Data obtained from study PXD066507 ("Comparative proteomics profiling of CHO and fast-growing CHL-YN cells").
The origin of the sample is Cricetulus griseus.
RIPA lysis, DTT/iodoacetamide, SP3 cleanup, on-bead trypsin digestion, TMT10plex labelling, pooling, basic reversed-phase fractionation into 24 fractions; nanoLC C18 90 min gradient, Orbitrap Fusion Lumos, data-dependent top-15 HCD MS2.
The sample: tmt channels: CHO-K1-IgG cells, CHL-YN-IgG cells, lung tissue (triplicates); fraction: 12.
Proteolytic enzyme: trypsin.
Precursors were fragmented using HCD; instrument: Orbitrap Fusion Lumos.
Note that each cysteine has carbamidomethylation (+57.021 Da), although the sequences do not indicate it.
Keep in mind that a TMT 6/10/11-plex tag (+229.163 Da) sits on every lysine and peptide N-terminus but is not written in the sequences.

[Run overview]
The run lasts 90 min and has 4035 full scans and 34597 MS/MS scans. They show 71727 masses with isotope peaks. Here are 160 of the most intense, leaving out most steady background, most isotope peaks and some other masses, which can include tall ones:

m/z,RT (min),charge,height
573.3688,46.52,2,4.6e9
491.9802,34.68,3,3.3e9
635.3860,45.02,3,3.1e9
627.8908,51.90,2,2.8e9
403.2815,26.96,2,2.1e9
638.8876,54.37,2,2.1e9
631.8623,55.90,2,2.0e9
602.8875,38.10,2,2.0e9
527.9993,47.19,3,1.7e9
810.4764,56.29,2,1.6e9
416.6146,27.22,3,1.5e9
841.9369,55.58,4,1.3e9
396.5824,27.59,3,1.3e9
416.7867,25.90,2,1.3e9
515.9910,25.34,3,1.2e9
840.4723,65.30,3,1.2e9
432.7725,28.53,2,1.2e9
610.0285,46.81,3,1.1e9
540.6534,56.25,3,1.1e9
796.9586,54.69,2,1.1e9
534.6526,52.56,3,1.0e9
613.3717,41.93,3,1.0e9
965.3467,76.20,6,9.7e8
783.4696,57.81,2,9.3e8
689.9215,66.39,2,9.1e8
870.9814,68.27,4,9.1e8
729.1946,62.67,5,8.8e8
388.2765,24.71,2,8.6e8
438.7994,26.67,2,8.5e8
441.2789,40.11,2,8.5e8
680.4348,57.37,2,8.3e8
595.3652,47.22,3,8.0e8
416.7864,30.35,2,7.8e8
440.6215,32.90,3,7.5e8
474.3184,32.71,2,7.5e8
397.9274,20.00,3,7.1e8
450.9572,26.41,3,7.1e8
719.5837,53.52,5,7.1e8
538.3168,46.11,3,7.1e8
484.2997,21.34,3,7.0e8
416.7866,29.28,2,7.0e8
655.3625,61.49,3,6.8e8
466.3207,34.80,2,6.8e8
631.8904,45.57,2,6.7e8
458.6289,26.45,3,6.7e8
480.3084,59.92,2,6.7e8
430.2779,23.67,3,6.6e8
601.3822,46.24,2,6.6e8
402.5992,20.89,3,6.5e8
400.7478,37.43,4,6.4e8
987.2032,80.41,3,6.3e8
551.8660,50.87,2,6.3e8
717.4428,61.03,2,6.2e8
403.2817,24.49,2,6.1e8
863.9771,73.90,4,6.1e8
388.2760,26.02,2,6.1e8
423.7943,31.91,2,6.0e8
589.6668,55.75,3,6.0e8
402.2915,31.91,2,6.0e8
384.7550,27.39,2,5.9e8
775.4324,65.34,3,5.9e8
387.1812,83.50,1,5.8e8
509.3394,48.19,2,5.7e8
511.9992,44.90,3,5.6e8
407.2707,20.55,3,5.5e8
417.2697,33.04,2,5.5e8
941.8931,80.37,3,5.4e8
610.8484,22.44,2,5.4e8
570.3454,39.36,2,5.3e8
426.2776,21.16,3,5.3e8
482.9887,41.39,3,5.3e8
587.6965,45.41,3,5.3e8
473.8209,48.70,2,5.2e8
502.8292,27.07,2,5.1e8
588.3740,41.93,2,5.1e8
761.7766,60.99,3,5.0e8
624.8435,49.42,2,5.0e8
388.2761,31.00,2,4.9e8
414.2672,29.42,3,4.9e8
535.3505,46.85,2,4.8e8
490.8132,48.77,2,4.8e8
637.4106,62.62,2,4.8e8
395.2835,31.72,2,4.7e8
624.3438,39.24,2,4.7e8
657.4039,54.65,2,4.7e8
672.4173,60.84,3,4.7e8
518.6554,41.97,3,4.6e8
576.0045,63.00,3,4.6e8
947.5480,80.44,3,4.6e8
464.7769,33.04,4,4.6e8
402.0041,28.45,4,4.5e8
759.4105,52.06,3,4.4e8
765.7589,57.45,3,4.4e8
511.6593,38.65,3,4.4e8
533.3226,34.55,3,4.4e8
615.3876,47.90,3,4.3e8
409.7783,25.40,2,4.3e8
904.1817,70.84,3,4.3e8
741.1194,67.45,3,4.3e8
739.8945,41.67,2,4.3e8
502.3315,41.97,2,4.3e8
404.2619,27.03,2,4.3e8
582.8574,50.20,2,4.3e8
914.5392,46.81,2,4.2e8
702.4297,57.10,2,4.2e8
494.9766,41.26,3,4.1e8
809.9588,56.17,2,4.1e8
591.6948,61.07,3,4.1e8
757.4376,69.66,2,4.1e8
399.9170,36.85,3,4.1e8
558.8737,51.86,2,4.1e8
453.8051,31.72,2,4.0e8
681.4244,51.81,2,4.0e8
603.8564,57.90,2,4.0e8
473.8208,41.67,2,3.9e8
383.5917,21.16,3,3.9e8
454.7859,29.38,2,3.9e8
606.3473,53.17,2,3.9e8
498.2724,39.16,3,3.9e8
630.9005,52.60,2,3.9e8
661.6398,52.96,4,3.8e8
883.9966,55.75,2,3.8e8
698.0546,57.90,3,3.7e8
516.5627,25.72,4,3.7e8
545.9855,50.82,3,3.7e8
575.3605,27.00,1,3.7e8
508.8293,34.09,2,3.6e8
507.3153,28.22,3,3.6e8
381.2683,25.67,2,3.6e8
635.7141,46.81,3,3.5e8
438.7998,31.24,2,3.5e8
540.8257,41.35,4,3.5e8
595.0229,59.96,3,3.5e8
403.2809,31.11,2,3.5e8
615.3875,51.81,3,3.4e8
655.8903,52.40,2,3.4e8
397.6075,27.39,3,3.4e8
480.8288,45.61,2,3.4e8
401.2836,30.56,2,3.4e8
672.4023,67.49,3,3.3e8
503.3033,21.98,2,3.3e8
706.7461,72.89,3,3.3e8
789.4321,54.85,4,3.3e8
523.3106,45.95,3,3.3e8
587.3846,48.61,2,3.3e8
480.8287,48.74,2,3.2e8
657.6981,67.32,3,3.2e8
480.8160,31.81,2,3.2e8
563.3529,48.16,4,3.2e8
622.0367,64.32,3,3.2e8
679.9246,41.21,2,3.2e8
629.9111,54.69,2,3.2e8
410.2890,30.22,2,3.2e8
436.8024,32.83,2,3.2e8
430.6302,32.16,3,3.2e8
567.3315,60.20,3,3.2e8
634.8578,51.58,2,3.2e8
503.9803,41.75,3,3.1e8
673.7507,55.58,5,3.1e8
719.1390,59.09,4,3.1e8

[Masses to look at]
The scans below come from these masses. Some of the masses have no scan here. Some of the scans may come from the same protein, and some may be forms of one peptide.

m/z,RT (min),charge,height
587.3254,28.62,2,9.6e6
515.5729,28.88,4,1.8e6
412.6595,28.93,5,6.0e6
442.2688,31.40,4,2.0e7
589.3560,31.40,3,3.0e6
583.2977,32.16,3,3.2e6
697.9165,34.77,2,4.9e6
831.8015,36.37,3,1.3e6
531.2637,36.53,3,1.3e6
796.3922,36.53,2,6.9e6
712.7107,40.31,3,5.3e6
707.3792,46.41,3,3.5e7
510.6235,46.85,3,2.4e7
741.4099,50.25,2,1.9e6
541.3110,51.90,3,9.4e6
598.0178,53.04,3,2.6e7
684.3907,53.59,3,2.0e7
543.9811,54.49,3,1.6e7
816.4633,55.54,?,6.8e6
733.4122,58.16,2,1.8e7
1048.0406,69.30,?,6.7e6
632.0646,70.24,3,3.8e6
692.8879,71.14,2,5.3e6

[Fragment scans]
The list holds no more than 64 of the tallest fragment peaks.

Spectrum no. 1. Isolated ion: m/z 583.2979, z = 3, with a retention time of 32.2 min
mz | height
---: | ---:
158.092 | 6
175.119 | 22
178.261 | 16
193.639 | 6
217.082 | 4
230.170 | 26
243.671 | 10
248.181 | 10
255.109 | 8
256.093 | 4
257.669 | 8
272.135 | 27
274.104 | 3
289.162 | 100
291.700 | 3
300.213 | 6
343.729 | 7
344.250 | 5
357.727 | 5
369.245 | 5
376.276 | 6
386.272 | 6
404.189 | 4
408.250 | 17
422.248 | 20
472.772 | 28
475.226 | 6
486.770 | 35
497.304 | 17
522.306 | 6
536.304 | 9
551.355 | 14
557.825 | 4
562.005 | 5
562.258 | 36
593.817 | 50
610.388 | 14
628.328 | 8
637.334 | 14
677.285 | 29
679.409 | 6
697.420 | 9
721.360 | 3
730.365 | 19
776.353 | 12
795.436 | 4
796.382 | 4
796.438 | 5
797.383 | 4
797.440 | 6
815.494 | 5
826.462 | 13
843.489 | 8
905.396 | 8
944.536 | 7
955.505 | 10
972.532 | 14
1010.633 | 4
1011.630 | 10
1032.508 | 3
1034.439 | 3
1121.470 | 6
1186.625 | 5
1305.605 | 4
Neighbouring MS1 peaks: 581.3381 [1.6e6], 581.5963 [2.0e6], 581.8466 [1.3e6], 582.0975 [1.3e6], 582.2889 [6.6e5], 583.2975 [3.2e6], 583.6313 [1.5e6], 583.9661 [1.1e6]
What it could be:
- RQISEEVDSADNR | 0.99
Fragment matches:
| m/z | ion |
|---|---|
| 175.119 | y1 |
| 289.162 | y2 |
| 404.189 | y3 |
| 475.226 | y4 |
| 562.258 | y5 |
| 677.285 | y6 |
| 776.353 | y7 |
| 905.396 | y8 |
| 1034.439 | y9 |
| 1121.470 | y10 |
| 386.272 | b1 |
| 193.639 | b1(2+) |
| 257.669 | b2(2+) |
| 357.727 | b4(2+) |
| 843.489 | b5 |
| 422.248 | b5(2+) |
| 972.532 | b6 |
| 486.770 | b6(2+) |
| 536.304 | b7(2+) |
| 1186.625 | b8 |
| 593.817 | b8(2+) |
| 637.334 | b9(2+) |
| 730.365 | b11(2+) |
| 158.092 | y1-NH3 |
| 272.135 | y2-NH3 |
| 497.304 | b2-NH3 |
| 610.388 | b3-NH3 |
| 697.420 | b4-NH3 |
| 826.462 | b5-NH3 |
| 955.505 | b6-NH3 |
| 628.328 | b9-H2O(2+) |
| 721.360 | b11-H2O(2+) |
| 815.494 | a5 |
| 944.536 | a6 |
| 217.082 | internal-SE |
| 256.093 | internal-DSA-H2O |
| 274.104 | internal-DSA |
| 230.170 | cleaved tag |

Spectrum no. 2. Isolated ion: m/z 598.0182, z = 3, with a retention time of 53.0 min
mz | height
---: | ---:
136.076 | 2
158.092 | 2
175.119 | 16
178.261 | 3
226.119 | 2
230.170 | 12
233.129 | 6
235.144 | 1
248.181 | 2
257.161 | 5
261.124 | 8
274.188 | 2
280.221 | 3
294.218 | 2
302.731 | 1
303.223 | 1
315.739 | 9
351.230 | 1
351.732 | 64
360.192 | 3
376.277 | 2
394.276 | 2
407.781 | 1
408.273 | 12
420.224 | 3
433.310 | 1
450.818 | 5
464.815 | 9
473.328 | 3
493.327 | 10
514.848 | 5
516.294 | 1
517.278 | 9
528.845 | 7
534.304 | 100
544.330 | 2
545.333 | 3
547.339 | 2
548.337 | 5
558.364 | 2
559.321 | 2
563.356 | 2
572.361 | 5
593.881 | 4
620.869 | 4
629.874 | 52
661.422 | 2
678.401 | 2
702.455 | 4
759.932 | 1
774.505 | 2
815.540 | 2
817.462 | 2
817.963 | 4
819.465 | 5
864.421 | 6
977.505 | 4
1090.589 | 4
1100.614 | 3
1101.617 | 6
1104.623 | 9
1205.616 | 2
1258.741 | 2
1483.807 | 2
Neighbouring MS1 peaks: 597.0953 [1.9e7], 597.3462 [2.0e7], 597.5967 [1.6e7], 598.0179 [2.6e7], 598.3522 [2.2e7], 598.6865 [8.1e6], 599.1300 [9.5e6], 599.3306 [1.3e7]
What it could be:
- KDILGASDPYVR | 0.99
Fragment matches:
| m/z | ion |
|---|---|
| 175.119 | y1 |
| 274.188 | y2 |
| 534.304 | y4 |
| 864.421 | y8 |
| 977.505 | y9 |
| 1090.589 | y10 |
| 1205.616 | y11 |
| 294.218 | b1(2+) |
| 702.455 | b2 |
| 351.732 | b2(2+) |
| 815.540 | b3 |
| 408.273 | b3(2+) |
| 464.815 | b4(2+) |
| 493.327 | b5(2+) |
| 528.845 | b6(2+) |
| 572.361 | b7(2+) |
| 1258.741 | b8 |
| 629.874 | b8(2+) |
| 678.401 | b9(2+) |
| 759.932 | b10(2+) |
| 158.092 | y1-NH3 |
| 257.161 | y2-NH3 |
| 420.224 | y3-NH3 |
| 516.294 | y4-H2O |
| 517.278 | y4-NH3 |
| 563.356 | b7-H2O(2+) |
| 620.869 | b8-H2O(2+) |
| 233.129 | internal-PY-CO |
| 261.124 | internal-PY |
| 360.192 | internal-PYV |
| 136.076 | Imm-Y |
| 230.170 | cleaved tag |

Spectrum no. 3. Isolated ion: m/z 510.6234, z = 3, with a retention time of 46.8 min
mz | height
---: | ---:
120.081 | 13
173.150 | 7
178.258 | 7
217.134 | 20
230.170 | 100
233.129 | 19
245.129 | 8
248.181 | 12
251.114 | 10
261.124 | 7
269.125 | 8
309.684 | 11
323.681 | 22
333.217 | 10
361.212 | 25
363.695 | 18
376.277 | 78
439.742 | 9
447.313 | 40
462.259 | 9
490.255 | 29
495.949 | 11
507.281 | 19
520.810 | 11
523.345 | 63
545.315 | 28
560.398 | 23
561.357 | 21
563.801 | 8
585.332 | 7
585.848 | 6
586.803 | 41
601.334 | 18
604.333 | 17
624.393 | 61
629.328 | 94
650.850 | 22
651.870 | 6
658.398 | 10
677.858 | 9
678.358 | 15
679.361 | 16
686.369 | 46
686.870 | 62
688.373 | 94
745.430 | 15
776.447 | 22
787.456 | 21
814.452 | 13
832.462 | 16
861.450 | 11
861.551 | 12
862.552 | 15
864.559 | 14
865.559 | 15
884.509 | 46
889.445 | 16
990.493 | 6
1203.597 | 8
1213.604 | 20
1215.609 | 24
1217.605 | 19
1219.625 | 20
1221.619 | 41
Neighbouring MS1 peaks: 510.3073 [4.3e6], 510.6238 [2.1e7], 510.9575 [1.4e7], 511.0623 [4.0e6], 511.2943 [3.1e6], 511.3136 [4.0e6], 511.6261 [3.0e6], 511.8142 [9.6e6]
What it could be:
- MERPYTFK | 0.99
Fragment matches:
| m/z | ion |
|---|---|
| 376.277 | y1 |
| 523.345 | y2 |
| 624.393 | y3 |
| 787.456 | y4 |
| 884.509 | y5 |
| 520.810 | y6(2+) |
| 585.332 | y7(2+) |
| 361.212 | b1 |
| 490.255 | b2 |
| 323.681 | b3(2+) |
| 629.328 | b3-NH3 |
| 363.695 | b4-NH3(2+) |
| 889.445 | b5-NH3 |
| 990.493 | b6-NH3 |
| 333.217 | a1 |
| 462.259 | a2 |
| 120.081 | Imm-F |
| 230.170 | cleaved tag |
Probable second peptide in the scan: TVDLSSHLAK, charge 3, m/z 510.31; its peaks: y2 447.313, b3 545.315, y3 560.398, b4 658.398, b5 745.430, b6 832.462

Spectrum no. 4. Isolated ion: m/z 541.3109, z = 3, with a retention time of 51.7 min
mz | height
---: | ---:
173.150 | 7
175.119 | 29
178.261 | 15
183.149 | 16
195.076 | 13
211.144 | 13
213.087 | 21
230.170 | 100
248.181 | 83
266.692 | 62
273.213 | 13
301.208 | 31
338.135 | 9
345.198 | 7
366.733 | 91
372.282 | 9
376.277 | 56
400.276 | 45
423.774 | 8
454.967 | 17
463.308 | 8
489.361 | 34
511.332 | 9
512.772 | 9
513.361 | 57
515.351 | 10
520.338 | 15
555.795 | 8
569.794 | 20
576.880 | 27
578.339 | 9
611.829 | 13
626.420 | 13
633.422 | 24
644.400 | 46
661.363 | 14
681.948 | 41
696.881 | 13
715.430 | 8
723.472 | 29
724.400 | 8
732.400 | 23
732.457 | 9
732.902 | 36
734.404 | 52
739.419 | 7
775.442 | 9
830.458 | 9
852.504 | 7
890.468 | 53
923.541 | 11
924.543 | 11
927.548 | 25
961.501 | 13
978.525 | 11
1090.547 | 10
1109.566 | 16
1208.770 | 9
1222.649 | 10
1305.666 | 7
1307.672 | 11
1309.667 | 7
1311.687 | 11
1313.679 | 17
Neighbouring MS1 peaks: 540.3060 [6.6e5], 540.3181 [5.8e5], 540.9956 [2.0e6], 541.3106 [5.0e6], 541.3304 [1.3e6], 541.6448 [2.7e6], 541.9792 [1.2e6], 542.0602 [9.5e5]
What it could be:
- AVLMMDAEKR | 0.99
Fragment matches:
| m/z | ion |
|---|---|
| 175.119 | y1 |
| 266.692 | y2(2+) |
| 732.457 | y4 |
| 366.733 | y4(2+) |
| 978.525 | y6 |
| 1109.566 | y7 |
| 1222.649 | y8 |
| 611.829 | y8(2+) |
| 661.363 | y9(2+) |
| 301.208 | b1 |
| 400.276 | b2 |
| 513.361 | b3 |
| 644.400 | b4 |
| 775.442 | b5 |
| 890.468 | b6 |
| 961.501 | b7 |
| 1090.547 | b8 |
| 724.400 | b9(2+) |
| 515.351 | y2-NH3 |
| 715.430 | y4-NH3 |
| 830.458 | y5-NH3 |
| 273.213 | a1 |
| 372.282 | a2 |
| 230.170 | cleaved tag |

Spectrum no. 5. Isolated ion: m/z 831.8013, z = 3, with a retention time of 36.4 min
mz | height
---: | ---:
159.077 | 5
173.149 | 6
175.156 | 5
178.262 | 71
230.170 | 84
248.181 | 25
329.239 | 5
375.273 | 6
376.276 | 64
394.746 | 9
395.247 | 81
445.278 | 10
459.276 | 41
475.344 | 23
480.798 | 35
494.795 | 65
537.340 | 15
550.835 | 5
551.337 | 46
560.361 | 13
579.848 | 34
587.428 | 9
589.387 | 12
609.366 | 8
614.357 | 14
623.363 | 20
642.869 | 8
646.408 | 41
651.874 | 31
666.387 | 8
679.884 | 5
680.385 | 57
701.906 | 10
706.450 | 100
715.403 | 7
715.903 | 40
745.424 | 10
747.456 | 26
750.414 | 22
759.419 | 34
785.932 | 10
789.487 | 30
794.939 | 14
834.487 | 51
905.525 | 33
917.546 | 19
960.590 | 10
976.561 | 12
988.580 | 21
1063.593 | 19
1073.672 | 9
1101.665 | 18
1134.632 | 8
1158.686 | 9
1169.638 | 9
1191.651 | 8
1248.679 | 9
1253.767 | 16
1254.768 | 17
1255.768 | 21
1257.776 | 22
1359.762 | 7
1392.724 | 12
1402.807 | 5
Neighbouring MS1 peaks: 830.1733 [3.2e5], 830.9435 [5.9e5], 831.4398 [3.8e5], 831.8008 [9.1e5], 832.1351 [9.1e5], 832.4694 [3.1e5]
What it could be:
- KSDQALGSGGASAASTGNVK | 0.99
Fragment matches:
| m/z | ion |
|---|---|
| 376.276 | y1 |
| 475.344 | y2 |
| 589.387 | y3 |
| 646.408 | y4 |
| 747.456 | y5 |
| 834.487 | y6 |
| 905.525 | y7 |
| 976.561 | y8 |
| 1063.593 | y9 |
| 1134.632 | y10 |
| 1191.651 | y11 |
| 1248.679 | y12 |
| 1392.724 | y14 |
| 587.428 | b1 |
| 789.487 | b3 |
| 395.247 | b3(2+) |
| 917.546 | b4 |
| 459.276 | b4(2+) |
| 988.580 | b5 |
| 494.795 | b5(2+) |
| 1101.665 | b6 |
| 551.337 | b6(2+) |
| 1158.686 | b7 |
| 579.848 | b7(2+) |
| 623.363 | b8(2+) |
| 651.874 | b9(2+) |
| 1359.762 | b10 |
| 680.385 | b10(2+) |
| 715.903 | b11(2+) |
| 759.419 | b12(2+) |
| 794.939 | b13(2+) |
| 614.357 | b8-H2O(2+) |
| 642.869 | b9-H2O(2+) |
| 750.414 | b12-H2O(2+) |
| 785.932 | b13-H2O(2+) |
| 960.590 | a5 |
| 1073.672 | a6 |
| 159.077 | internal-AS |
| 230.170 | cleaved tag |

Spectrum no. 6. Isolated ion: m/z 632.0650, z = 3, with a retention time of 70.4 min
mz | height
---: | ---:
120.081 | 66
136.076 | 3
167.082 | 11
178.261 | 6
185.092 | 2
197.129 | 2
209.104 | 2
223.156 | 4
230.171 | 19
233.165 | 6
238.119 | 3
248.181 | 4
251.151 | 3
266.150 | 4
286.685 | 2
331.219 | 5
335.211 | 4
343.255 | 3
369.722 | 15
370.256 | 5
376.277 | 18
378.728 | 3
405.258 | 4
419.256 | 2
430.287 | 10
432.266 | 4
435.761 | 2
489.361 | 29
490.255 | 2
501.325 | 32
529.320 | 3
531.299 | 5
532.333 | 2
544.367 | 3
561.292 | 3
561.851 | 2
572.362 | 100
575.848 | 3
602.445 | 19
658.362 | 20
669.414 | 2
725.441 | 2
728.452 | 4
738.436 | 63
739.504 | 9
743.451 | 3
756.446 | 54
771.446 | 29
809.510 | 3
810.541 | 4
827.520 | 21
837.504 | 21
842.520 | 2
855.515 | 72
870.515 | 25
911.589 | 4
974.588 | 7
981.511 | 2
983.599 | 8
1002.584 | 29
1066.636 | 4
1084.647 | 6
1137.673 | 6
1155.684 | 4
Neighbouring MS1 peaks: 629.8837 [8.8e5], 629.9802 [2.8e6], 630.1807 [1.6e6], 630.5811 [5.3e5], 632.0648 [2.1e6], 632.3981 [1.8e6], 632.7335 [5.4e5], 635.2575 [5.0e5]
What it could be:
- IGEEIVITAHILK | 0.99
Fragment matches:
| m/z | ion |
|---|---|
| 376.277 | y1 |
| 489.361 | y2 |
| 602.445 | y3 |
| 739.504 | y4 |
| 370.256 | y4(2+) |
| 810.541 | y5 |
| 911.589 | y6 |
| 343.255 | b1 |
| 529.320 | b3 |
| 658.362 | b4 |
| 771.446 | b5 |
| 870.515 | b6 |
| 983.599 | b7 |
| 1084.647 | b8 |
| 1155.684 | b9 |
| 1066.636 | b8-H2O |
| 1137.673 | b9-H2O |
| 501.325 | a3 |
| 743.451 | a5 |
| 842.520 | a6 |
| 230.171 | cleaved tag |

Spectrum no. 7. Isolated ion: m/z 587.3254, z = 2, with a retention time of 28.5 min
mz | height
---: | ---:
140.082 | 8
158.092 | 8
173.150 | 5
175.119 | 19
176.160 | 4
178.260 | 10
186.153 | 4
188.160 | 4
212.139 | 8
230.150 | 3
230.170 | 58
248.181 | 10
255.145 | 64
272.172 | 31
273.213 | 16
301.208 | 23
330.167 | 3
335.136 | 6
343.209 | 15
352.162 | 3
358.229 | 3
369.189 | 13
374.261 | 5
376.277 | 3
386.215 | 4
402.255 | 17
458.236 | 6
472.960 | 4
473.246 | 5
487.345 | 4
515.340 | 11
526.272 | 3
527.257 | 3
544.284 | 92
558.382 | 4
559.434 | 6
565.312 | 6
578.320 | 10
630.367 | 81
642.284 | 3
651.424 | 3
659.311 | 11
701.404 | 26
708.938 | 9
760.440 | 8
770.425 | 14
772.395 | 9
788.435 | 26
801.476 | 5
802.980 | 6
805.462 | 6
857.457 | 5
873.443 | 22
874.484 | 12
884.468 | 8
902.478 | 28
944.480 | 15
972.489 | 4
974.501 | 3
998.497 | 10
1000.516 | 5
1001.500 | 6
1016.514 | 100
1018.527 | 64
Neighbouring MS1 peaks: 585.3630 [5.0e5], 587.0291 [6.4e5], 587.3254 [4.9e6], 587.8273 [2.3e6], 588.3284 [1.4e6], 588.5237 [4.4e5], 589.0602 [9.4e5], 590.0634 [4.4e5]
What it could be:
- ATLDASNPR | 0.99
Fragment matches:
| m/z | ion |
|---|---|
| 175.119 | y1 |
| 272.172 | y2 |
| 386.215 | y3 |
| 473.246 | y4 |
| 544.284 | y5 |
| 659.311 | y6 |
| 772.395 | y7 |
| 873.443 | y8 |
| 301.208 | b1 |
| 402.255 | b2 |
| 515.340 | b3 |
| 630.367 | b4 |
| 701.404 | b5 |
| 788.435 | b6 |
| 902.478 | b7 |
| 158.092 | y1-NH3 |
| 255.145 | y2-NH3 |
| 369.189 | y3-NH3 |
| 526.272 | y5-H2O |
| 527.257 | y5-NH3 |
| 642.284 | y6-NH3 |
| 770.425 | b6-H2O |
| 884.468 | b7-H2O |
| 273.213 | a1 |
| 374.261 | a2 |
| 487.345 | a3 |
| 760.440 | a6 |
| 874.484 | a7 |
| 578.320 | parent-H2O(2+) |
| 330.167 | internal-TLD |
| 230.170 | cleaved tag |

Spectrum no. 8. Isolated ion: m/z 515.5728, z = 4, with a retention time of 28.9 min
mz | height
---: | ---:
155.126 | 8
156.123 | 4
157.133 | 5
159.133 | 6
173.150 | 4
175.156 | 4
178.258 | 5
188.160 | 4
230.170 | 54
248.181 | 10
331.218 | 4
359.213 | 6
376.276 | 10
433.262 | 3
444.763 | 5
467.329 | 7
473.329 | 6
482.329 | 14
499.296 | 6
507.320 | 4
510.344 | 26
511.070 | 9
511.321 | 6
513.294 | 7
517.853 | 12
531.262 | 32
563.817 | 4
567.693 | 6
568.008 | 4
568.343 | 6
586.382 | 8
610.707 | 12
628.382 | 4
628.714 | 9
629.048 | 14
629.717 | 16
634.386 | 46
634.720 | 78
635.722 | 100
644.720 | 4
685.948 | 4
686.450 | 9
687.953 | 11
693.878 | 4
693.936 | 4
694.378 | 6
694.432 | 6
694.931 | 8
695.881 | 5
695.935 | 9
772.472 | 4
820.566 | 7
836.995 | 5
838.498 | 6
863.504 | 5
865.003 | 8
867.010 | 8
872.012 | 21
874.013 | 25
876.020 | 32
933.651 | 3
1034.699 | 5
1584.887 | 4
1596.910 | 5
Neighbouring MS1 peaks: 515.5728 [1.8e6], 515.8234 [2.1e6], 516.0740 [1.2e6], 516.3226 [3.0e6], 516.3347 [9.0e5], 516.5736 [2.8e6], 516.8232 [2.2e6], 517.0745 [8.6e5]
What it could be:
- EGDKHTLSKK | 0.99
Fragment matches:
| m/z | ion |
|---|---|
| 376.276 | y1 |
| 820.566 | y3 |
| 933.651 | y4 |
| 467.329 | y4(2+) |
| 1034.699 | y5 |
| 517.853 | y5(2+) |
| 586.382 | y6(2+) |
| 510.344 | y7(3+) |
| 567.693 | y9(3+) |
| 359.213 | b1 |
| 531.262 | b3 |
| 444.763 | b4(2+) |
| 513.294 | b5(2+) |
| 563.817 | b6(2+) |
| 331.218 | a1 |
| 511.070 | parent-H2O(4+) |
| 511.321 | parent-NH3(4+) |
| 230.170 | cleaved tag |

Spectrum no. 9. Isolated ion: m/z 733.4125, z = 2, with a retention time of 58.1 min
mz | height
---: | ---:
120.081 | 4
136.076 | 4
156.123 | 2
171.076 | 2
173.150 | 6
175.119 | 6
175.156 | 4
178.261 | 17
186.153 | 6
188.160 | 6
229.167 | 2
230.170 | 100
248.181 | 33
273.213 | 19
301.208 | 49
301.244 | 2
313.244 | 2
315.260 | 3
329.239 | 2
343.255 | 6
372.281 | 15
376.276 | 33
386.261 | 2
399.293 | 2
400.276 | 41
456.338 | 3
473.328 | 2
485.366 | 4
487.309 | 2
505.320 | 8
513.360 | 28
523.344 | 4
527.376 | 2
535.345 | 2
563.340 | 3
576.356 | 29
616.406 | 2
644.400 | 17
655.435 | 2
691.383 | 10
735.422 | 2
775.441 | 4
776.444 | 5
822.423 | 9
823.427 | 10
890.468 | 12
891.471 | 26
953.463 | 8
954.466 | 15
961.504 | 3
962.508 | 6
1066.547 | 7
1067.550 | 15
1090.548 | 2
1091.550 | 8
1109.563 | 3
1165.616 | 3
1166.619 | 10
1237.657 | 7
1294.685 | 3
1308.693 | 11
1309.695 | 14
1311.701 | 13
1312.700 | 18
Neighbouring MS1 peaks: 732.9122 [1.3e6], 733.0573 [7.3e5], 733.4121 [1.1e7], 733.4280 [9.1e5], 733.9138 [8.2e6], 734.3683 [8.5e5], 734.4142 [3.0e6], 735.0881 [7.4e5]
Relative to scan 4, this peptide measures about 156.10 Da lighter. The peaks in common include that scan's b1, b2, b3, b4, b5, b6, b7 and b8. Shifted by that mass: that scan's y4 to 576.356 (y3 here), y6 to 822.423 (y5 here), y7 to 953.463 (y6 here), y8 to 1066.547 (y7 here).
What it could be:
- AVLMMDAEK | 0.99
Fragment matches:
| m/z | ion |
|---|---|
| 376.276 | y1 |
| 505.320 | y2 |
| 576.356 | y3 |
| 691.383 | y4 |
| 822.423 | y5 |
| 953.463 | y6 |
| 1066.547 | y7 |
| 1165.616 | y8 |
| 301.208 | b1 |
| 400.276 | b2 |
| 513.360 | b3 |
| 644.400 | b4 |
| 775.441 | b5 |
| 890.468 | b6 |
| 961.504 | b7 |
| 1090.548 | b8 |
| 487.309 | y2-H2O |
| 273.213 | a1 |
| 372.281 | a2 |
| 485.366 | a3 |
| 616.406 | a4 |
| 230.170 | cleaved tag |

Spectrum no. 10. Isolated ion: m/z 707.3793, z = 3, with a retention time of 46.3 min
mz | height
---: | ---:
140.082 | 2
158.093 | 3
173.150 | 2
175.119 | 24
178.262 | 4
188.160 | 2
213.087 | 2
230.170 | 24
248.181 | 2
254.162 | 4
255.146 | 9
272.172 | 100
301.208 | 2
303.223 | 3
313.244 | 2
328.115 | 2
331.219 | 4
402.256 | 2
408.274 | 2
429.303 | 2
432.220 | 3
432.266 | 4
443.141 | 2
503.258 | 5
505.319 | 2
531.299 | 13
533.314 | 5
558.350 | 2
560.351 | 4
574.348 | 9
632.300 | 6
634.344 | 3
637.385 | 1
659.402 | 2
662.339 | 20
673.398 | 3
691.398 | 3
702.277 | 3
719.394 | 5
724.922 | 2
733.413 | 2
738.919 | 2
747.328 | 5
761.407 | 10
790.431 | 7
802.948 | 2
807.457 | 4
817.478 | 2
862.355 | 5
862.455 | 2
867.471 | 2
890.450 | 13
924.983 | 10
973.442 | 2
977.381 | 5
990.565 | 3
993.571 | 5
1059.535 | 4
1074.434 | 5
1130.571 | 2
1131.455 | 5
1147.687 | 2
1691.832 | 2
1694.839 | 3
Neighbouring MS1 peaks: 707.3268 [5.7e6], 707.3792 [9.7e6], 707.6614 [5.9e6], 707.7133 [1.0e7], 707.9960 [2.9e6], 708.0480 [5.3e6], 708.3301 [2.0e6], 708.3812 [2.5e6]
What it could be:
- TTTWAKPTMQEDPR | 0.99
Fragment matches:
| m/z | ion |
|---|---|
| 175.119 | y1 |
| 272.172 | y2 |
| 973.442 | y8 |
| 331.219 | b1 |
| 432.266 | b2 |
| 533.314 | b3 |
| 719.394 | b4 |
| 790.431 | b5 |
| 1147.687 | b6 |
| 574.348 | b6(2+) |
| 673.398 | b8(2+) |
| 738.919 | b9(2+) |
| 802.948 | b10(2+) |
| 867.471 | b11(2+) |
| 924.983 | b12(2+) |
| 158.093 | y1-NH3 |
| 254.162 | y2-H2O |
| 255.146 | y2-NH3 |
| 303.223 | a1 |
| 505.319 | a3 |
| 691.398 | a4 |
| 213.087 | internal-DP |
| 429.303 | internal-AK |
| 702.277 | internal-PTMQED |
| 230.170 | cleaved tag |

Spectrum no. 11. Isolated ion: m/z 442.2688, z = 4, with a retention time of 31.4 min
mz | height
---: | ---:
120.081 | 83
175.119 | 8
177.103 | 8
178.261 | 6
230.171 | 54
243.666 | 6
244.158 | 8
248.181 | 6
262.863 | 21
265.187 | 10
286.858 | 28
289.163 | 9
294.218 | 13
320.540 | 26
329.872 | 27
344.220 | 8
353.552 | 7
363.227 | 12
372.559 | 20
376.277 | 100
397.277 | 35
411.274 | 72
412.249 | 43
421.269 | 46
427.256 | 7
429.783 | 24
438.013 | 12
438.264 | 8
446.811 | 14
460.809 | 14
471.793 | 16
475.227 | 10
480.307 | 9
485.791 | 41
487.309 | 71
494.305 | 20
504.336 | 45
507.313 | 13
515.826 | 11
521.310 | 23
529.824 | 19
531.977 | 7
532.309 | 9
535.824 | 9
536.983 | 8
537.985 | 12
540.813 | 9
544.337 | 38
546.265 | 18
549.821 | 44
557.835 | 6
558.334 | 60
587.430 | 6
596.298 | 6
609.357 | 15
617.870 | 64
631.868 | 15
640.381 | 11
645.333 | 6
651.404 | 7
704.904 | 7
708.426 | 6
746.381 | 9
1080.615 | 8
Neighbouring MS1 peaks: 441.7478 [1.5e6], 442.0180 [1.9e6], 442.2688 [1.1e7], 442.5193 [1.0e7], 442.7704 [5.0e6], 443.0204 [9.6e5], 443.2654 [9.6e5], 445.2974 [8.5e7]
What it could be:
- KRDEAGFQK | 0.99
Fragment matches:
| m/z | ion |
|---|---|
| 376.277 | y1 |
| 504.336 | y2 |
| 651.404 | y3 |
| 708.426 | y4 |
| 587.430 | b1 |
| 294.218 | b1(2+) |
| 429.783 | b3(2+) |
| 286.858 | b3(3+) |
| 494.305 | b4(2+) |
| 329.872 | b4(3+) |
| 529.824 | b5(2+) |
| 353.552 | b5(3+) |
| 558.334 | b6(2+) |
| 372.559 | b6(3+) |
| 631.868 | b7(2+) |
| 487.309 | y2-NH3 |
| 244.158 | y2-NH3(2+) |
| 421.269 | b3-NH3(2+) |
| 485.791 | b4-NH3(2+) |
| 521.310 | b5-NH3(2+) |
| 549.821 | b6-NH3(2+) |
| 438.013 | parent-NH3(4+) |
| 120.081 | Imm-F |
| 230.171 | cleaved tag |
| 438.264 | parent-NH3(4+)+i |
Probable second peptide in the scan: KPHVVTVAGENR, charge 4, m/z 442.02; its peaks: y1 175.119, y2 289.163, y4 475.227, y5 546.265, y6 645.333, y7 746.381

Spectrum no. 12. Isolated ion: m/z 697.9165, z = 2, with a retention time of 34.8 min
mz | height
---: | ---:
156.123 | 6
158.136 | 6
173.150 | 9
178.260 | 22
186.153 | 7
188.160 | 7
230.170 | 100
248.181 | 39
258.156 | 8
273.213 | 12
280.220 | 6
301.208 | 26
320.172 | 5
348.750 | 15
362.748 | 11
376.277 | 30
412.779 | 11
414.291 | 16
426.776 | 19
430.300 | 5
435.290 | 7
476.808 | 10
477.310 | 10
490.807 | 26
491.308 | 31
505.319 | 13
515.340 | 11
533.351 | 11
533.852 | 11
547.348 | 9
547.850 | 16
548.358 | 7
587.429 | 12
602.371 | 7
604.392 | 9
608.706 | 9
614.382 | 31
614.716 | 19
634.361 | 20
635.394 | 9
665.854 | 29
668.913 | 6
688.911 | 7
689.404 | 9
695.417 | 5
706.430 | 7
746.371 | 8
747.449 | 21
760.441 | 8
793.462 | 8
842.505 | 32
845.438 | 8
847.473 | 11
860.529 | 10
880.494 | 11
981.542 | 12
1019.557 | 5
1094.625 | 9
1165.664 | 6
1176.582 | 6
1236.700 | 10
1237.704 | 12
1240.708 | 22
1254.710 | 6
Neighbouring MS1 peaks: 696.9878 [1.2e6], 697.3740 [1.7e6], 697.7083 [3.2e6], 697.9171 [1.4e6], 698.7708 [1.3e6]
What it could be:
- ALTSSASATK | 0.99
Fragment matches:
| m/z | ion |
|---|---|
| 376.277 | y1 |
| 548.358 | y3 |
| 635.394 | y4 |
| 706.430 | y5 |
| 793.462 | y6 |
| 880.494 | y7 |
| 981.542 | y8 |
| 1094.625 | y9 |
| 301.208 | b1 |
| 414.291 | b2 |
| 515.340 | b3 |
| 602.371 | b4 |
| 689.404 | b5 |
| 760.441 | b6 |
| 847.473 | b7 |
| 1019.557 | b9 |
| 273.213 | a1 |
| 688.911 | parent-H2O(2+) |
| 230.170 | cleaved tag |

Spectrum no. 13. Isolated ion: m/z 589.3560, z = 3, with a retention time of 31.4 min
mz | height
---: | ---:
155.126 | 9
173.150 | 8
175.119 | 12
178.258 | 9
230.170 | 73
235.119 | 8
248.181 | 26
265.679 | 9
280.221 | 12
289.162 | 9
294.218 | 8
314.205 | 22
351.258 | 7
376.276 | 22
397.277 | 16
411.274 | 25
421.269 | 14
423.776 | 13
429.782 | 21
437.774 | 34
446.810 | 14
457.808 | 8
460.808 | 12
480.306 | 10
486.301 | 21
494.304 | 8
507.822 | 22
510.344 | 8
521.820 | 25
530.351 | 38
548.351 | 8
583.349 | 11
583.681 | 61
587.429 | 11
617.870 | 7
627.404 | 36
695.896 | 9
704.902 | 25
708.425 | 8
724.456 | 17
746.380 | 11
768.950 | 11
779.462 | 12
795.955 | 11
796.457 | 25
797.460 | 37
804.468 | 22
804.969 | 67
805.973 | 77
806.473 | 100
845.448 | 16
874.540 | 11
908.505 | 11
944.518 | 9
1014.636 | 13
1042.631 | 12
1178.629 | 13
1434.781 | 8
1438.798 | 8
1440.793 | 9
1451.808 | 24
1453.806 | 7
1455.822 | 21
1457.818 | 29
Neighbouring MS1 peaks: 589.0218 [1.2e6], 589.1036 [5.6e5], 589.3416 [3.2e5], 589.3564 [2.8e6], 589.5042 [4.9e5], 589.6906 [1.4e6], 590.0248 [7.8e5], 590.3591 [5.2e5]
The same neutral mass as scan 11, in a different charge state and at about the same time. Recurring here: scan 11's b1, b1(2+), b3(2+), b4(2+), y1 and y4.
What it could be:
- KRDEAGFQK | 0.85
- KPHVVTVAGENR selected as M+1 | 0.05
More than one sequence is compatible with the scan.
Fragment matches (best match):
| m/z | ion |
|---|---|
| 376.276 | y1 |
| 708.425 | y4 |
| 779.462 | y5 |
| 908.505 | y6 |
| 587.429 | b1 |
| 294.218 | b1(2+) |
| 429.782 | b3(2+) |
| 494.304 | b4(2+) |
| 695.896 | b8(2+) |
| 421.269 | b3-NH3(2+) |
| 583.349 | parent-H2O(3+) |
| 583.681 | parent-NH3(3+) |
| 230.170 | cleaved tag |
Probable second peptide in the scan: TKGEPAPPPGK, charge 3, m/z 589.36; its peaks: y3 530.351, y4 627.404, y5 724.456, b4 874.540, b6 1042.631

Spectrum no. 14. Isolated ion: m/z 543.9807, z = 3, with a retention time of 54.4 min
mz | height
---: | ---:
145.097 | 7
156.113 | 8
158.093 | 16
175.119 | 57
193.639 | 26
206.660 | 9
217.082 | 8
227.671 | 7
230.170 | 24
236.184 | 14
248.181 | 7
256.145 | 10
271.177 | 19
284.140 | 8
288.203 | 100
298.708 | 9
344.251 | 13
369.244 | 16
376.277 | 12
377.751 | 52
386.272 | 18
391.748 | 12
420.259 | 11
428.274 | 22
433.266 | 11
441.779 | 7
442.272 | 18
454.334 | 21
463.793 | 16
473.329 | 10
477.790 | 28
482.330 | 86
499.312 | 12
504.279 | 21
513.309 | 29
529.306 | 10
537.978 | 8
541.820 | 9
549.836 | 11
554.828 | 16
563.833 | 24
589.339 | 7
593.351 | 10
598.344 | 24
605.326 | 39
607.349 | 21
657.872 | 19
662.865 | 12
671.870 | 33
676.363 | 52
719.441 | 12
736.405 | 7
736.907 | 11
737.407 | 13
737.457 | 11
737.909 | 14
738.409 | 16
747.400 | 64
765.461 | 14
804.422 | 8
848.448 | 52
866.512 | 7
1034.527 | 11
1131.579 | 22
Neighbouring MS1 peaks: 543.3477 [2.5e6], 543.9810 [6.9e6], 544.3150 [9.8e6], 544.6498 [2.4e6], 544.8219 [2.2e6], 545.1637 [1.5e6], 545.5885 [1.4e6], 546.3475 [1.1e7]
What it could be:
- RIPWTAATSELR | 0.99
Fragment matches:
| m/z | ion |
|---|---|
| 175.119 | y1 |
| 288.203 | y2 |
| 504.279 | y4 |
| 605.326 | y5 |
| 676.363 | y6 |
| 747.400 | y7 |
| 848.448 | y8 |
| 1034.527 | y9 |
| 1131.579 | y10 |
| 386.272 | b1 |
| 193.639 | b1(2+) |
| 298.708 | b3(2+) |
| 391.748 | b4(2+) |
| 442.272 | b5(2+) |
| 477.790 | b6(2+) |
| 513.309 | b7(2+) |
| 563.833 | b8(2+) |
| 607.349 | b9(2+) |
| 671.870 | b10(2+) |
| 158.093 | y1-NH3 |
| 271.177 | y2-NH3 |
| 482.330 | b2-NH3 |
| 765.461 | b4-NH3 |
| 866.512 | b5-NH3 |
| 433.266 | b5-H2O(2+) |
| 554.828 | b8-H2O(2+) |
| 598.344 | b9-H2O(2+) |
| 662.865 | b10-H2O(2+) |
| 537.978 | parent-H2O(3+) |
| 217.082 | internal-SE |
| 256.145 | internal-PW-CO |
| 284.140 | internal-PW |
| 230.170 | cleaved tag |

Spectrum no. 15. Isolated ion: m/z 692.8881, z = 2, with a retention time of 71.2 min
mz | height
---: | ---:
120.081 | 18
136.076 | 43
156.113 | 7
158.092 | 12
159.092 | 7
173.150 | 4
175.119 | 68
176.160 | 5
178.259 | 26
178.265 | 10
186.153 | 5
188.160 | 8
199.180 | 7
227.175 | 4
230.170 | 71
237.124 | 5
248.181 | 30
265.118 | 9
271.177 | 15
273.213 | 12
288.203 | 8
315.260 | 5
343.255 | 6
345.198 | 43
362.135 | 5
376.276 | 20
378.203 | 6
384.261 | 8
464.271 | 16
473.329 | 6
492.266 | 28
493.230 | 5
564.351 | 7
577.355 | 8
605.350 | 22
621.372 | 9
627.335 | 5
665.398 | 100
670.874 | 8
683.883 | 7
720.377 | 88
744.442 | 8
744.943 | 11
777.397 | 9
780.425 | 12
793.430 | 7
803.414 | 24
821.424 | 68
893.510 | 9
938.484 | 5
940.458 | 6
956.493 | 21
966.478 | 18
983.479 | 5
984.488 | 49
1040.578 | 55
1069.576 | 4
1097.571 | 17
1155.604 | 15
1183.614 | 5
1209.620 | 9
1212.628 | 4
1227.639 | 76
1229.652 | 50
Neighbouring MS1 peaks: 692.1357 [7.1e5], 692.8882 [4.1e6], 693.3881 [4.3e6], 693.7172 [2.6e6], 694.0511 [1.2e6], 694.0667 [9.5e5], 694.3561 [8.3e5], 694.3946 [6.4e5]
What it could be:
- DFIDTYLLR | 0.99
Fragment matches:
| m/z | ion |
|---|---|
| 175.119 | y1 |
| 288.203 | y2 |
| 564.351 | y4 |
| 665.398 | y5 |
| 780.425 | y6 |
| 893.510 | y7 |
| 1040.578 | y8 |
| 345.198 | b1 |
| 492.266 | b2 |
| 605.350 | b3 |
| 720.377 | b4 |
| 821.424 | b5 |
| 984.488 | b6 |
| 1097.571 | b7 |
| 158.092 | y1-NH3 |
| 271.177 | y2-NH3 |
| 384.261 | y3-NH3 |
| 803.414 | b5-H2O |
| 966.478 | b6-H2O |
| 464.271 | a2 |
| 577.355 | a3 |
| 793.430 | a5 |
| 956.493 | a6 |
| 1069.576 | a7 |
| 683.883 | parent-H2O(2+) |
| 199.180 | internal-LL-CO |
| 227.175 | internal-LL |
| 237.124 | internal-TY-CO |
| 265.118 | internal-TY |
| 378.203 | internal-TYL |
| 493.230 | internal-IDTY |
| 120.081 | Imm-F |
| 136.076 | Imm-Y |
| 230.170 | cleaved tag |

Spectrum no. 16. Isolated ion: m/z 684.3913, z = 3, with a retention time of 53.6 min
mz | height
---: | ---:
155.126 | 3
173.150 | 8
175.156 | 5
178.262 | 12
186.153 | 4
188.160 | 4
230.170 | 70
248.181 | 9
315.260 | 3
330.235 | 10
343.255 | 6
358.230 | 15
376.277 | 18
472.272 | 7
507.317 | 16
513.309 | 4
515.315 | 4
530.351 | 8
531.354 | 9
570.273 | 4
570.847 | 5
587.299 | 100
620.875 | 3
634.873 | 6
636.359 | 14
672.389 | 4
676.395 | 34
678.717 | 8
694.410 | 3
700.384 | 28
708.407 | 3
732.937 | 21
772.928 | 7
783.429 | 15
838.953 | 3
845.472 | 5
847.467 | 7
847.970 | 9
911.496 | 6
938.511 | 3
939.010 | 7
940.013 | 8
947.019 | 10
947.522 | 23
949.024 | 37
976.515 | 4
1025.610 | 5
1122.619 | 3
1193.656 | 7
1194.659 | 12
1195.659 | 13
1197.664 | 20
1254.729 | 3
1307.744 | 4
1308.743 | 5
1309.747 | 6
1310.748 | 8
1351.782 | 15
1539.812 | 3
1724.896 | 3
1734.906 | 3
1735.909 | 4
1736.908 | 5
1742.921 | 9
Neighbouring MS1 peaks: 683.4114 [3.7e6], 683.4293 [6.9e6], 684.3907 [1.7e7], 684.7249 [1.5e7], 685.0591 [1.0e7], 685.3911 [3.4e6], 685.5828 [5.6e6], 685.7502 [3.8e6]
What it could be:
- QNDIPNKFEMK | 0.99
Fragment matches:
| m/z | ion |
|---|---|
| 376.277 | y1 |
| 507.317 | y2 |
| 636.359 | y3 |
| 783.429 | y4 |
| 570.847 | y5(2+) |
| 1254.729 | y6 |
| 1351.782 | y7 |
| 676.395 | y7(2+) |
| 732.937 | y8(2+) |
| 847.467 | y10(2+) |
| 358.230 | b1 |
| 472.272 | b2 |
| 587.299 | b3 |
| 700.384 | b4 |
| 634.873 | b7(2+) |
| 708.407 | b8(2+) |
| 772.928 | b9(2+) |
| 838.953 | y10-NH3(2+) |
| 570.273 | b3-NH3 |
| 330.235 | a1 |
| 672.389 | a4 |
| 678.717 | parent-NH3(3+) |
| 845.472 | internal-PNKFE |
| 976.515 | internal-PNKFEM |
| 230.170 | cleaved tag |
| 847.970 | y10(2+)+i |

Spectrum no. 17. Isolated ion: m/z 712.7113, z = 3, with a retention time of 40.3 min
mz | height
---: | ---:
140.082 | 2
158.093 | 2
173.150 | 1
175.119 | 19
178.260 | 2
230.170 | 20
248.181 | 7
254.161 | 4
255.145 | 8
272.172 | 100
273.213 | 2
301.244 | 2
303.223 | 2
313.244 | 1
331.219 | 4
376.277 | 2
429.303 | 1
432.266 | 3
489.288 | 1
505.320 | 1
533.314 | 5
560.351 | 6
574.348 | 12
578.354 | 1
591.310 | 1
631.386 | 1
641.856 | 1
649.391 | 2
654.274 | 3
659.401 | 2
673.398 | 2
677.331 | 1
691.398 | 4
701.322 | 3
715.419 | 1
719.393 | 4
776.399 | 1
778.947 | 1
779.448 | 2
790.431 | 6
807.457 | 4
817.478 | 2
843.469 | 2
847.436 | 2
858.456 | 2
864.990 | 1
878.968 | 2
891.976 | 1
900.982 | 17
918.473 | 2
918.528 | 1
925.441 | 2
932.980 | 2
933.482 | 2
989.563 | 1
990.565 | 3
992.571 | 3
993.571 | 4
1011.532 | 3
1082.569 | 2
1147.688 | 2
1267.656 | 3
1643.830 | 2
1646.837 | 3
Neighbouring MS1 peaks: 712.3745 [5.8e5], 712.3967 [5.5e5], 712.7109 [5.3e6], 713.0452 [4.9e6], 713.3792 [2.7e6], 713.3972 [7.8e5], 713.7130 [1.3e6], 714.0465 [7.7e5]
Relative to scan 10, the neutral mass is about 16.00 Da heavier. Recurring here: that scan's b3, b4, b5, b6, b6(2+), b8(2+), y1 and y2. Shifted by that mass, divided by the ion's charge: scan 10's b12(2+) to 932.980.
What it could be:
- TTTWAKPTM(ox)QEDPR | 0.99
Fragment matches:
| m/z | ion |
|---|---|
| 175.119 | y1 |
| 272.172 | y2 |
| 331.219 | b1 |
| 432.266 | b2 |
| 533.314 | b3 |
| 719.393 | b4 |
| 790.431 | b5 |
| 1147.688 | b6 |
| 574.348 | b6(2+) |
| 673.398 | b8(2+) |
| 932.980 | b12(2+) |
| 158.093 | y1-NH3 |
| 254.161 | y2-H2O |
| 255.145 | y2-NH3 |
| 925.441 | y8-CH4SO |
| 303.223 | a1 |
| 505.320 | a3 |
| 691.398 | a4 |
| 429.303 | internal-AK |
| 230.170 | cleaved tag |
| 933.482 | b12(2+)+i |

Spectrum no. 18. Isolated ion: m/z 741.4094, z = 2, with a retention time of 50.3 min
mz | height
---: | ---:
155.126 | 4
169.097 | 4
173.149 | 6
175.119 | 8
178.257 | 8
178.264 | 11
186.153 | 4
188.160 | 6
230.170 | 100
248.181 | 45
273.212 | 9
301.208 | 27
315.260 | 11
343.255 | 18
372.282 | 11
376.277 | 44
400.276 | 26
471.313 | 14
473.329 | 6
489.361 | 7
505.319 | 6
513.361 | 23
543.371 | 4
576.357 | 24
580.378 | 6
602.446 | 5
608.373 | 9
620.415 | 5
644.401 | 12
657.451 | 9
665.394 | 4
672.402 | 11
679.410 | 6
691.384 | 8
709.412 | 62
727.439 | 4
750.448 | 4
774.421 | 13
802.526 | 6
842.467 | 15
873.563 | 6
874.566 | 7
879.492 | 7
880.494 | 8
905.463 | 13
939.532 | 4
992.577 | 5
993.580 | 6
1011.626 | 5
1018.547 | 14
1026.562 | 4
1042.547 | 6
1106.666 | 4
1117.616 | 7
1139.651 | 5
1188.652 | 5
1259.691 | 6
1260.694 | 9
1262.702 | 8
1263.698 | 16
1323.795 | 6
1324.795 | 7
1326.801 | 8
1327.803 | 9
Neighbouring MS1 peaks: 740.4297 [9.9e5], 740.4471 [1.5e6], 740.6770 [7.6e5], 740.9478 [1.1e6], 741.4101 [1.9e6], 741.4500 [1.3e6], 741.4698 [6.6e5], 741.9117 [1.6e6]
Against scan 9, this peptide measures about 15.99 Da heavier. Shared peaks include that scan's b1, b2, b3, b4, y1, y2, y3 and y4.
What it could be:
- AVLMM(ox)DAEK | 0.95
Fragment matches:
| m/z | ion |
|---|---|
| 376.277 | y1 |
| 505.319 | y2 |
| 576.357 | y3 |
| 691.384 | y4 |
| 301.208 | b1 |
| 400.276 | b2 |
| 513.361 | b3 |
| 644.401 | b4 |
| 774.421 | y5-CH4SO |
| 905.463 | y6-CH4SO |
| 1018.547 | y7-CH4SO |
| 1117.616 | y8-CH4SO |
| 727.439 | b5-CH4SO |
| 842.467 | b6-CH4SO |
| 1042.547 | b8-CH4SO |
| 273.212 | a1 |
| 372.282 | a2 |
| 709.412 | parent-CH4SO(2+) |
| 230.170 | cleaved tag |
Probable second peptide in the scan: LQHAAELIK, charge 2, m/z 740.97; its peaks: b2 471.313, y2 489.361, y3 602.446, b3 608.373, b4 679.410, b5 750.448, y5 802.526, y6 873.563, b6 879.492, b7 992.577

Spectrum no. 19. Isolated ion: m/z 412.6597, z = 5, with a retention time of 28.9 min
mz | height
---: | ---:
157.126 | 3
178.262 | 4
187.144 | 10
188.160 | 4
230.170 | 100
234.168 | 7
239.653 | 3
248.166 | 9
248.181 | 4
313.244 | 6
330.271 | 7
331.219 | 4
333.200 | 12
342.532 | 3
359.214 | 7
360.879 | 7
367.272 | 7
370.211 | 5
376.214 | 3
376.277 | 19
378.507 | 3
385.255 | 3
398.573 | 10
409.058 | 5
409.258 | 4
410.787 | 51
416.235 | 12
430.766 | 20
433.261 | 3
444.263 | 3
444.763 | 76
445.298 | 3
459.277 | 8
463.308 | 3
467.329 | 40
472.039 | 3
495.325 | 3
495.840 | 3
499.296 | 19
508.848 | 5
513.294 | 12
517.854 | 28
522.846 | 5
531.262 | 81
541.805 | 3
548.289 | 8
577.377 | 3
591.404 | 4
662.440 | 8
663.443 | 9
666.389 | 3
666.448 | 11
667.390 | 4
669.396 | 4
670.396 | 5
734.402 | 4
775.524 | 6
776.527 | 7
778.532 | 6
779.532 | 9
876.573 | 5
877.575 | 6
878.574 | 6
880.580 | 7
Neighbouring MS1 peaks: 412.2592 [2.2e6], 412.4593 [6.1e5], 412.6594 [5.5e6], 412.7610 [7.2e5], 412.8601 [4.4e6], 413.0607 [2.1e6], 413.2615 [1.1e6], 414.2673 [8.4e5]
The same neutral mass as scan 8, at another charge and at about the same time. The peaks in common include scan 8's b1, b3, b4(2+), b5(2+), y1, y4(2+) and y5(2+).
What it could be:
- EGDKHTLSKK | 0.99
Fragment matches:
| m/z | ion |
|---|---|
| 376.277 | y1 |
| 367.272 | y2(2+) |
| 410.787 | y3(2+) |
| 467.329 | y4(2+) |
| 517.854 | y5(2+) |
| 359.214 | b1 |
| 416.235 | b2 |
| 531.262 | b3 |
| 444.763 | b4(2+) |
| 513.294 | b5(2+) |
| 342.532 | b5(3+) |
| 376.214 | b6(3+) |
| 508.848 | y5-H2O(2+) |
| 577.377 | y6-H2O(2+) |
| 331.219 | a1 |
| 409.058 | parent-H2O(5+) |
| 409.258 | parent-NH3(5+) |
| 445.298 | internal-SK |
| 495.325 | internal-KH |
| 230.170 | cleaved tag |

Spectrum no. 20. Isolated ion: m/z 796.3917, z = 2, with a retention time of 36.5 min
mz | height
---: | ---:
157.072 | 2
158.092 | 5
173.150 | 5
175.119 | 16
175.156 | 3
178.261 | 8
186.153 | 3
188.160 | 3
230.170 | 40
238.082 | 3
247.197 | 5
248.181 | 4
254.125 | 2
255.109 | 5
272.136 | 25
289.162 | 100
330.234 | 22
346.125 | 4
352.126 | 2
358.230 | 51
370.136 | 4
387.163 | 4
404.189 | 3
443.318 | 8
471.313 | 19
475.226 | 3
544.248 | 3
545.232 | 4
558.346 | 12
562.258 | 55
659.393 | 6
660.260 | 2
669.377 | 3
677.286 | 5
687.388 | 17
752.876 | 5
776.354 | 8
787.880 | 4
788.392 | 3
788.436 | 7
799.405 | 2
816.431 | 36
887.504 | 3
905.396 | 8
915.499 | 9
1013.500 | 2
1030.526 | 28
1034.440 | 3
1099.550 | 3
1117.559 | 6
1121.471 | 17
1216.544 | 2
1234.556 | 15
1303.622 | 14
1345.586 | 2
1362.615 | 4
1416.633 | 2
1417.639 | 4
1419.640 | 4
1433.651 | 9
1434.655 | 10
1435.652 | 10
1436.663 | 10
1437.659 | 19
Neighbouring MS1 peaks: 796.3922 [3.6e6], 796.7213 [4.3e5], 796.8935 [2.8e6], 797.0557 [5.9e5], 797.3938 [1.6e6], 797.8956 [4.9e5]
Compared with scan 1, this peptide measures about 156.10 Da lighter. Shared peaks include scan 1's y3, y4, y5, y6, y7, y8, y9 and y10. Moved by the same mass: scan 1's b5 to 687.388 (b4 here), b6 to 816.431 (b5 here), b8 to 1030.526 (b7 here).
What it could be:
- QISEEVDSADNR | 0.99
Fragment matches:
| m/z | ion |
|---|---|
| 175.119 | y1 |
| 289.162 | y2 |
| 404.189 | y3 |
| 475.226 | y4 |
| 562.258 | y5 |
| 677.286 | y6 |
| 776.354 | y7 |
| 905.396 | y8 |
| 1034.440 | y9 |
| 1121.471 | y10 |
| 1234.556 | y11 |
| 358.230 | b1 |
| 471.313 | b2 |
| 558.346 | b3 |
| 687.388 | b4 |
| 816.431 | b5 |
| 915.499 | b6 |
| 1030.526 | b7 |
| 1117.559 | b8 |
| 1303.622 | b10 |
| 158.092 | y1-NH3 |
| 272.136 | y2-NH3 |
| 387.163 | y3-NH3 |
| 544.248 | y5-H2O |
| 545.232 | y5-NH3 |
| 660.260 | y6-NH3 |
| 1216.544 | y11-H2O |
| 669.377 | b4-H2O |
| 799.405 | b5-NH3 |
| 1013.500 | b7-NH3 |
| 1099.550 | b8-H2O |
| 330.234 | a1 |
| 443.318 | a2 |
| 659.393 | a4 |
| 788.436 | a5 |
| 887.504 | a6 |
| 787.880 | parent-NH3(2+) |
| 346.125 | internal-SEE |
| 230.170 | cleaved tag |

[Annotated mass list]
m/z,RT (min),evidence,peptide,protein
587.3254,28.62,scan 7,ATLDASNPR,Cytochrome P450 (A0A8C2LK37)
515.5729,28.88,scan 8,EGDKHTLSKK,Protein S100-A4 (A0A061IQJ9)
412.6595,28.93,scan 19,EGDKHTLSKK,Protein S100-A4 (A0A061IQJ9)
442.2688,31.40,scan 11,KRDEAGFQK,Protein S100-A4 (A0A061IQJ9)
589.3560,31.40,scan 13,KRDEAGFQK,Protein S100-A4 (A0A061IQJ9)
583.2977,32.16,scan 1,RQISEEVDSADNR,E3 ubiquitin-protein ligase (A0A8C2N3Q8)
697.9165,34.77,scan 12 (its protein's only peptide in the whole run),ALTSSASATK,Hltf (rests on one peptide)
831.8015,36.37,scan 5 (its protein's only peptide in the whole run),KSDQALGSGGASAASTGNVK,Rfxap (rests on one peptide)
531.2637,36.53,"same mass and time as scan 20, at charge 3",QISEEVDSADNR,E3 ubiquitin-protein ligase (A0A8C2N3Q8)
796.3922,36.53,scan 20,QISEEVDSADNR,E3 ubiquitin-protein ligase (A0A8C2N3Q8)
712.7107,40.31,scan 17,TTTWAKPTM(ox)QEDPR,E3 ubiquitin-protein ligase (A0A8C2N3Q8)
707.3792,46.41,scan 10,TTTWAKPTMQEDPR,E3 ubiquitin-protein ligase (A0A8C2N3Q8)
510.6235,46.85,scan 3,MERPYTFK,E3 ubiquitin-protein ligase (A0A8C2N3Q8)
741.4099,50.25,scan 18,AVLMM(ox)DAEK,E3 ubiquitin-protein ligase (A0A8C2N3Q8)
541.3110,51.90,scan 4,AVLMMDAEKR,E3 ubiquitin-protein ligase (A0A8C2N3Q8)
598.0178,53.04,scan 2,KDILGASDPYVR,E3 ubiquitin-protein ligase (A0A8C2N3Q8)
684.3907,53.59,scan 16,QNDIPNKFEMK,E3 ubiquitin-protein ligase (A0A8C2N3Q8)
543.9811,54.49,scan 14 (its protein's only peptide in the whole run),RIPWTAATSELR,Slirp (rests on one peptide)
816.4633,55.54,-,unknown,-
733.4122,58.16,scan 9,AVLMMDAEK,E3 ubiquitin-protein ligase (A0A8C2N3Q8)
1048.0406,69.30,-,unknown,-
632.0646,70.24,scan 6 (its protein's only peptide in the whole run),IGEEIVITAHILK,Acot13 (rests on one peptide)
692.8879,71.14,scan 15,DFIDTYLLR,Cytochrome P450 (A0A8C2LK37)

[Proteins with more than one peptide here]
- Scans 1, 2, 3, 4, 9, 10, 16, 17, 18 and 20: 8 peptides of E3 ubiquitin-protein ligase (A0A8C2N3Q8). These scans cover residues 90-101, 176-183, 304-316, 428-441, 522-532 and 797-806 of its 886 residues.
- Scans 7 and 15: 2 peptides of Cytochrome P450 (LOC100763166, A0A8C2LK37). These scans cover residues 255-272 of its 492 residues.
- Scans 8, 11, 13 and 19: 2 peptides of Protein S100-A4 (H671_1g1493, A0A061IQJ9). These scans cover residues 49-57 and 182-191 of its 248 residues.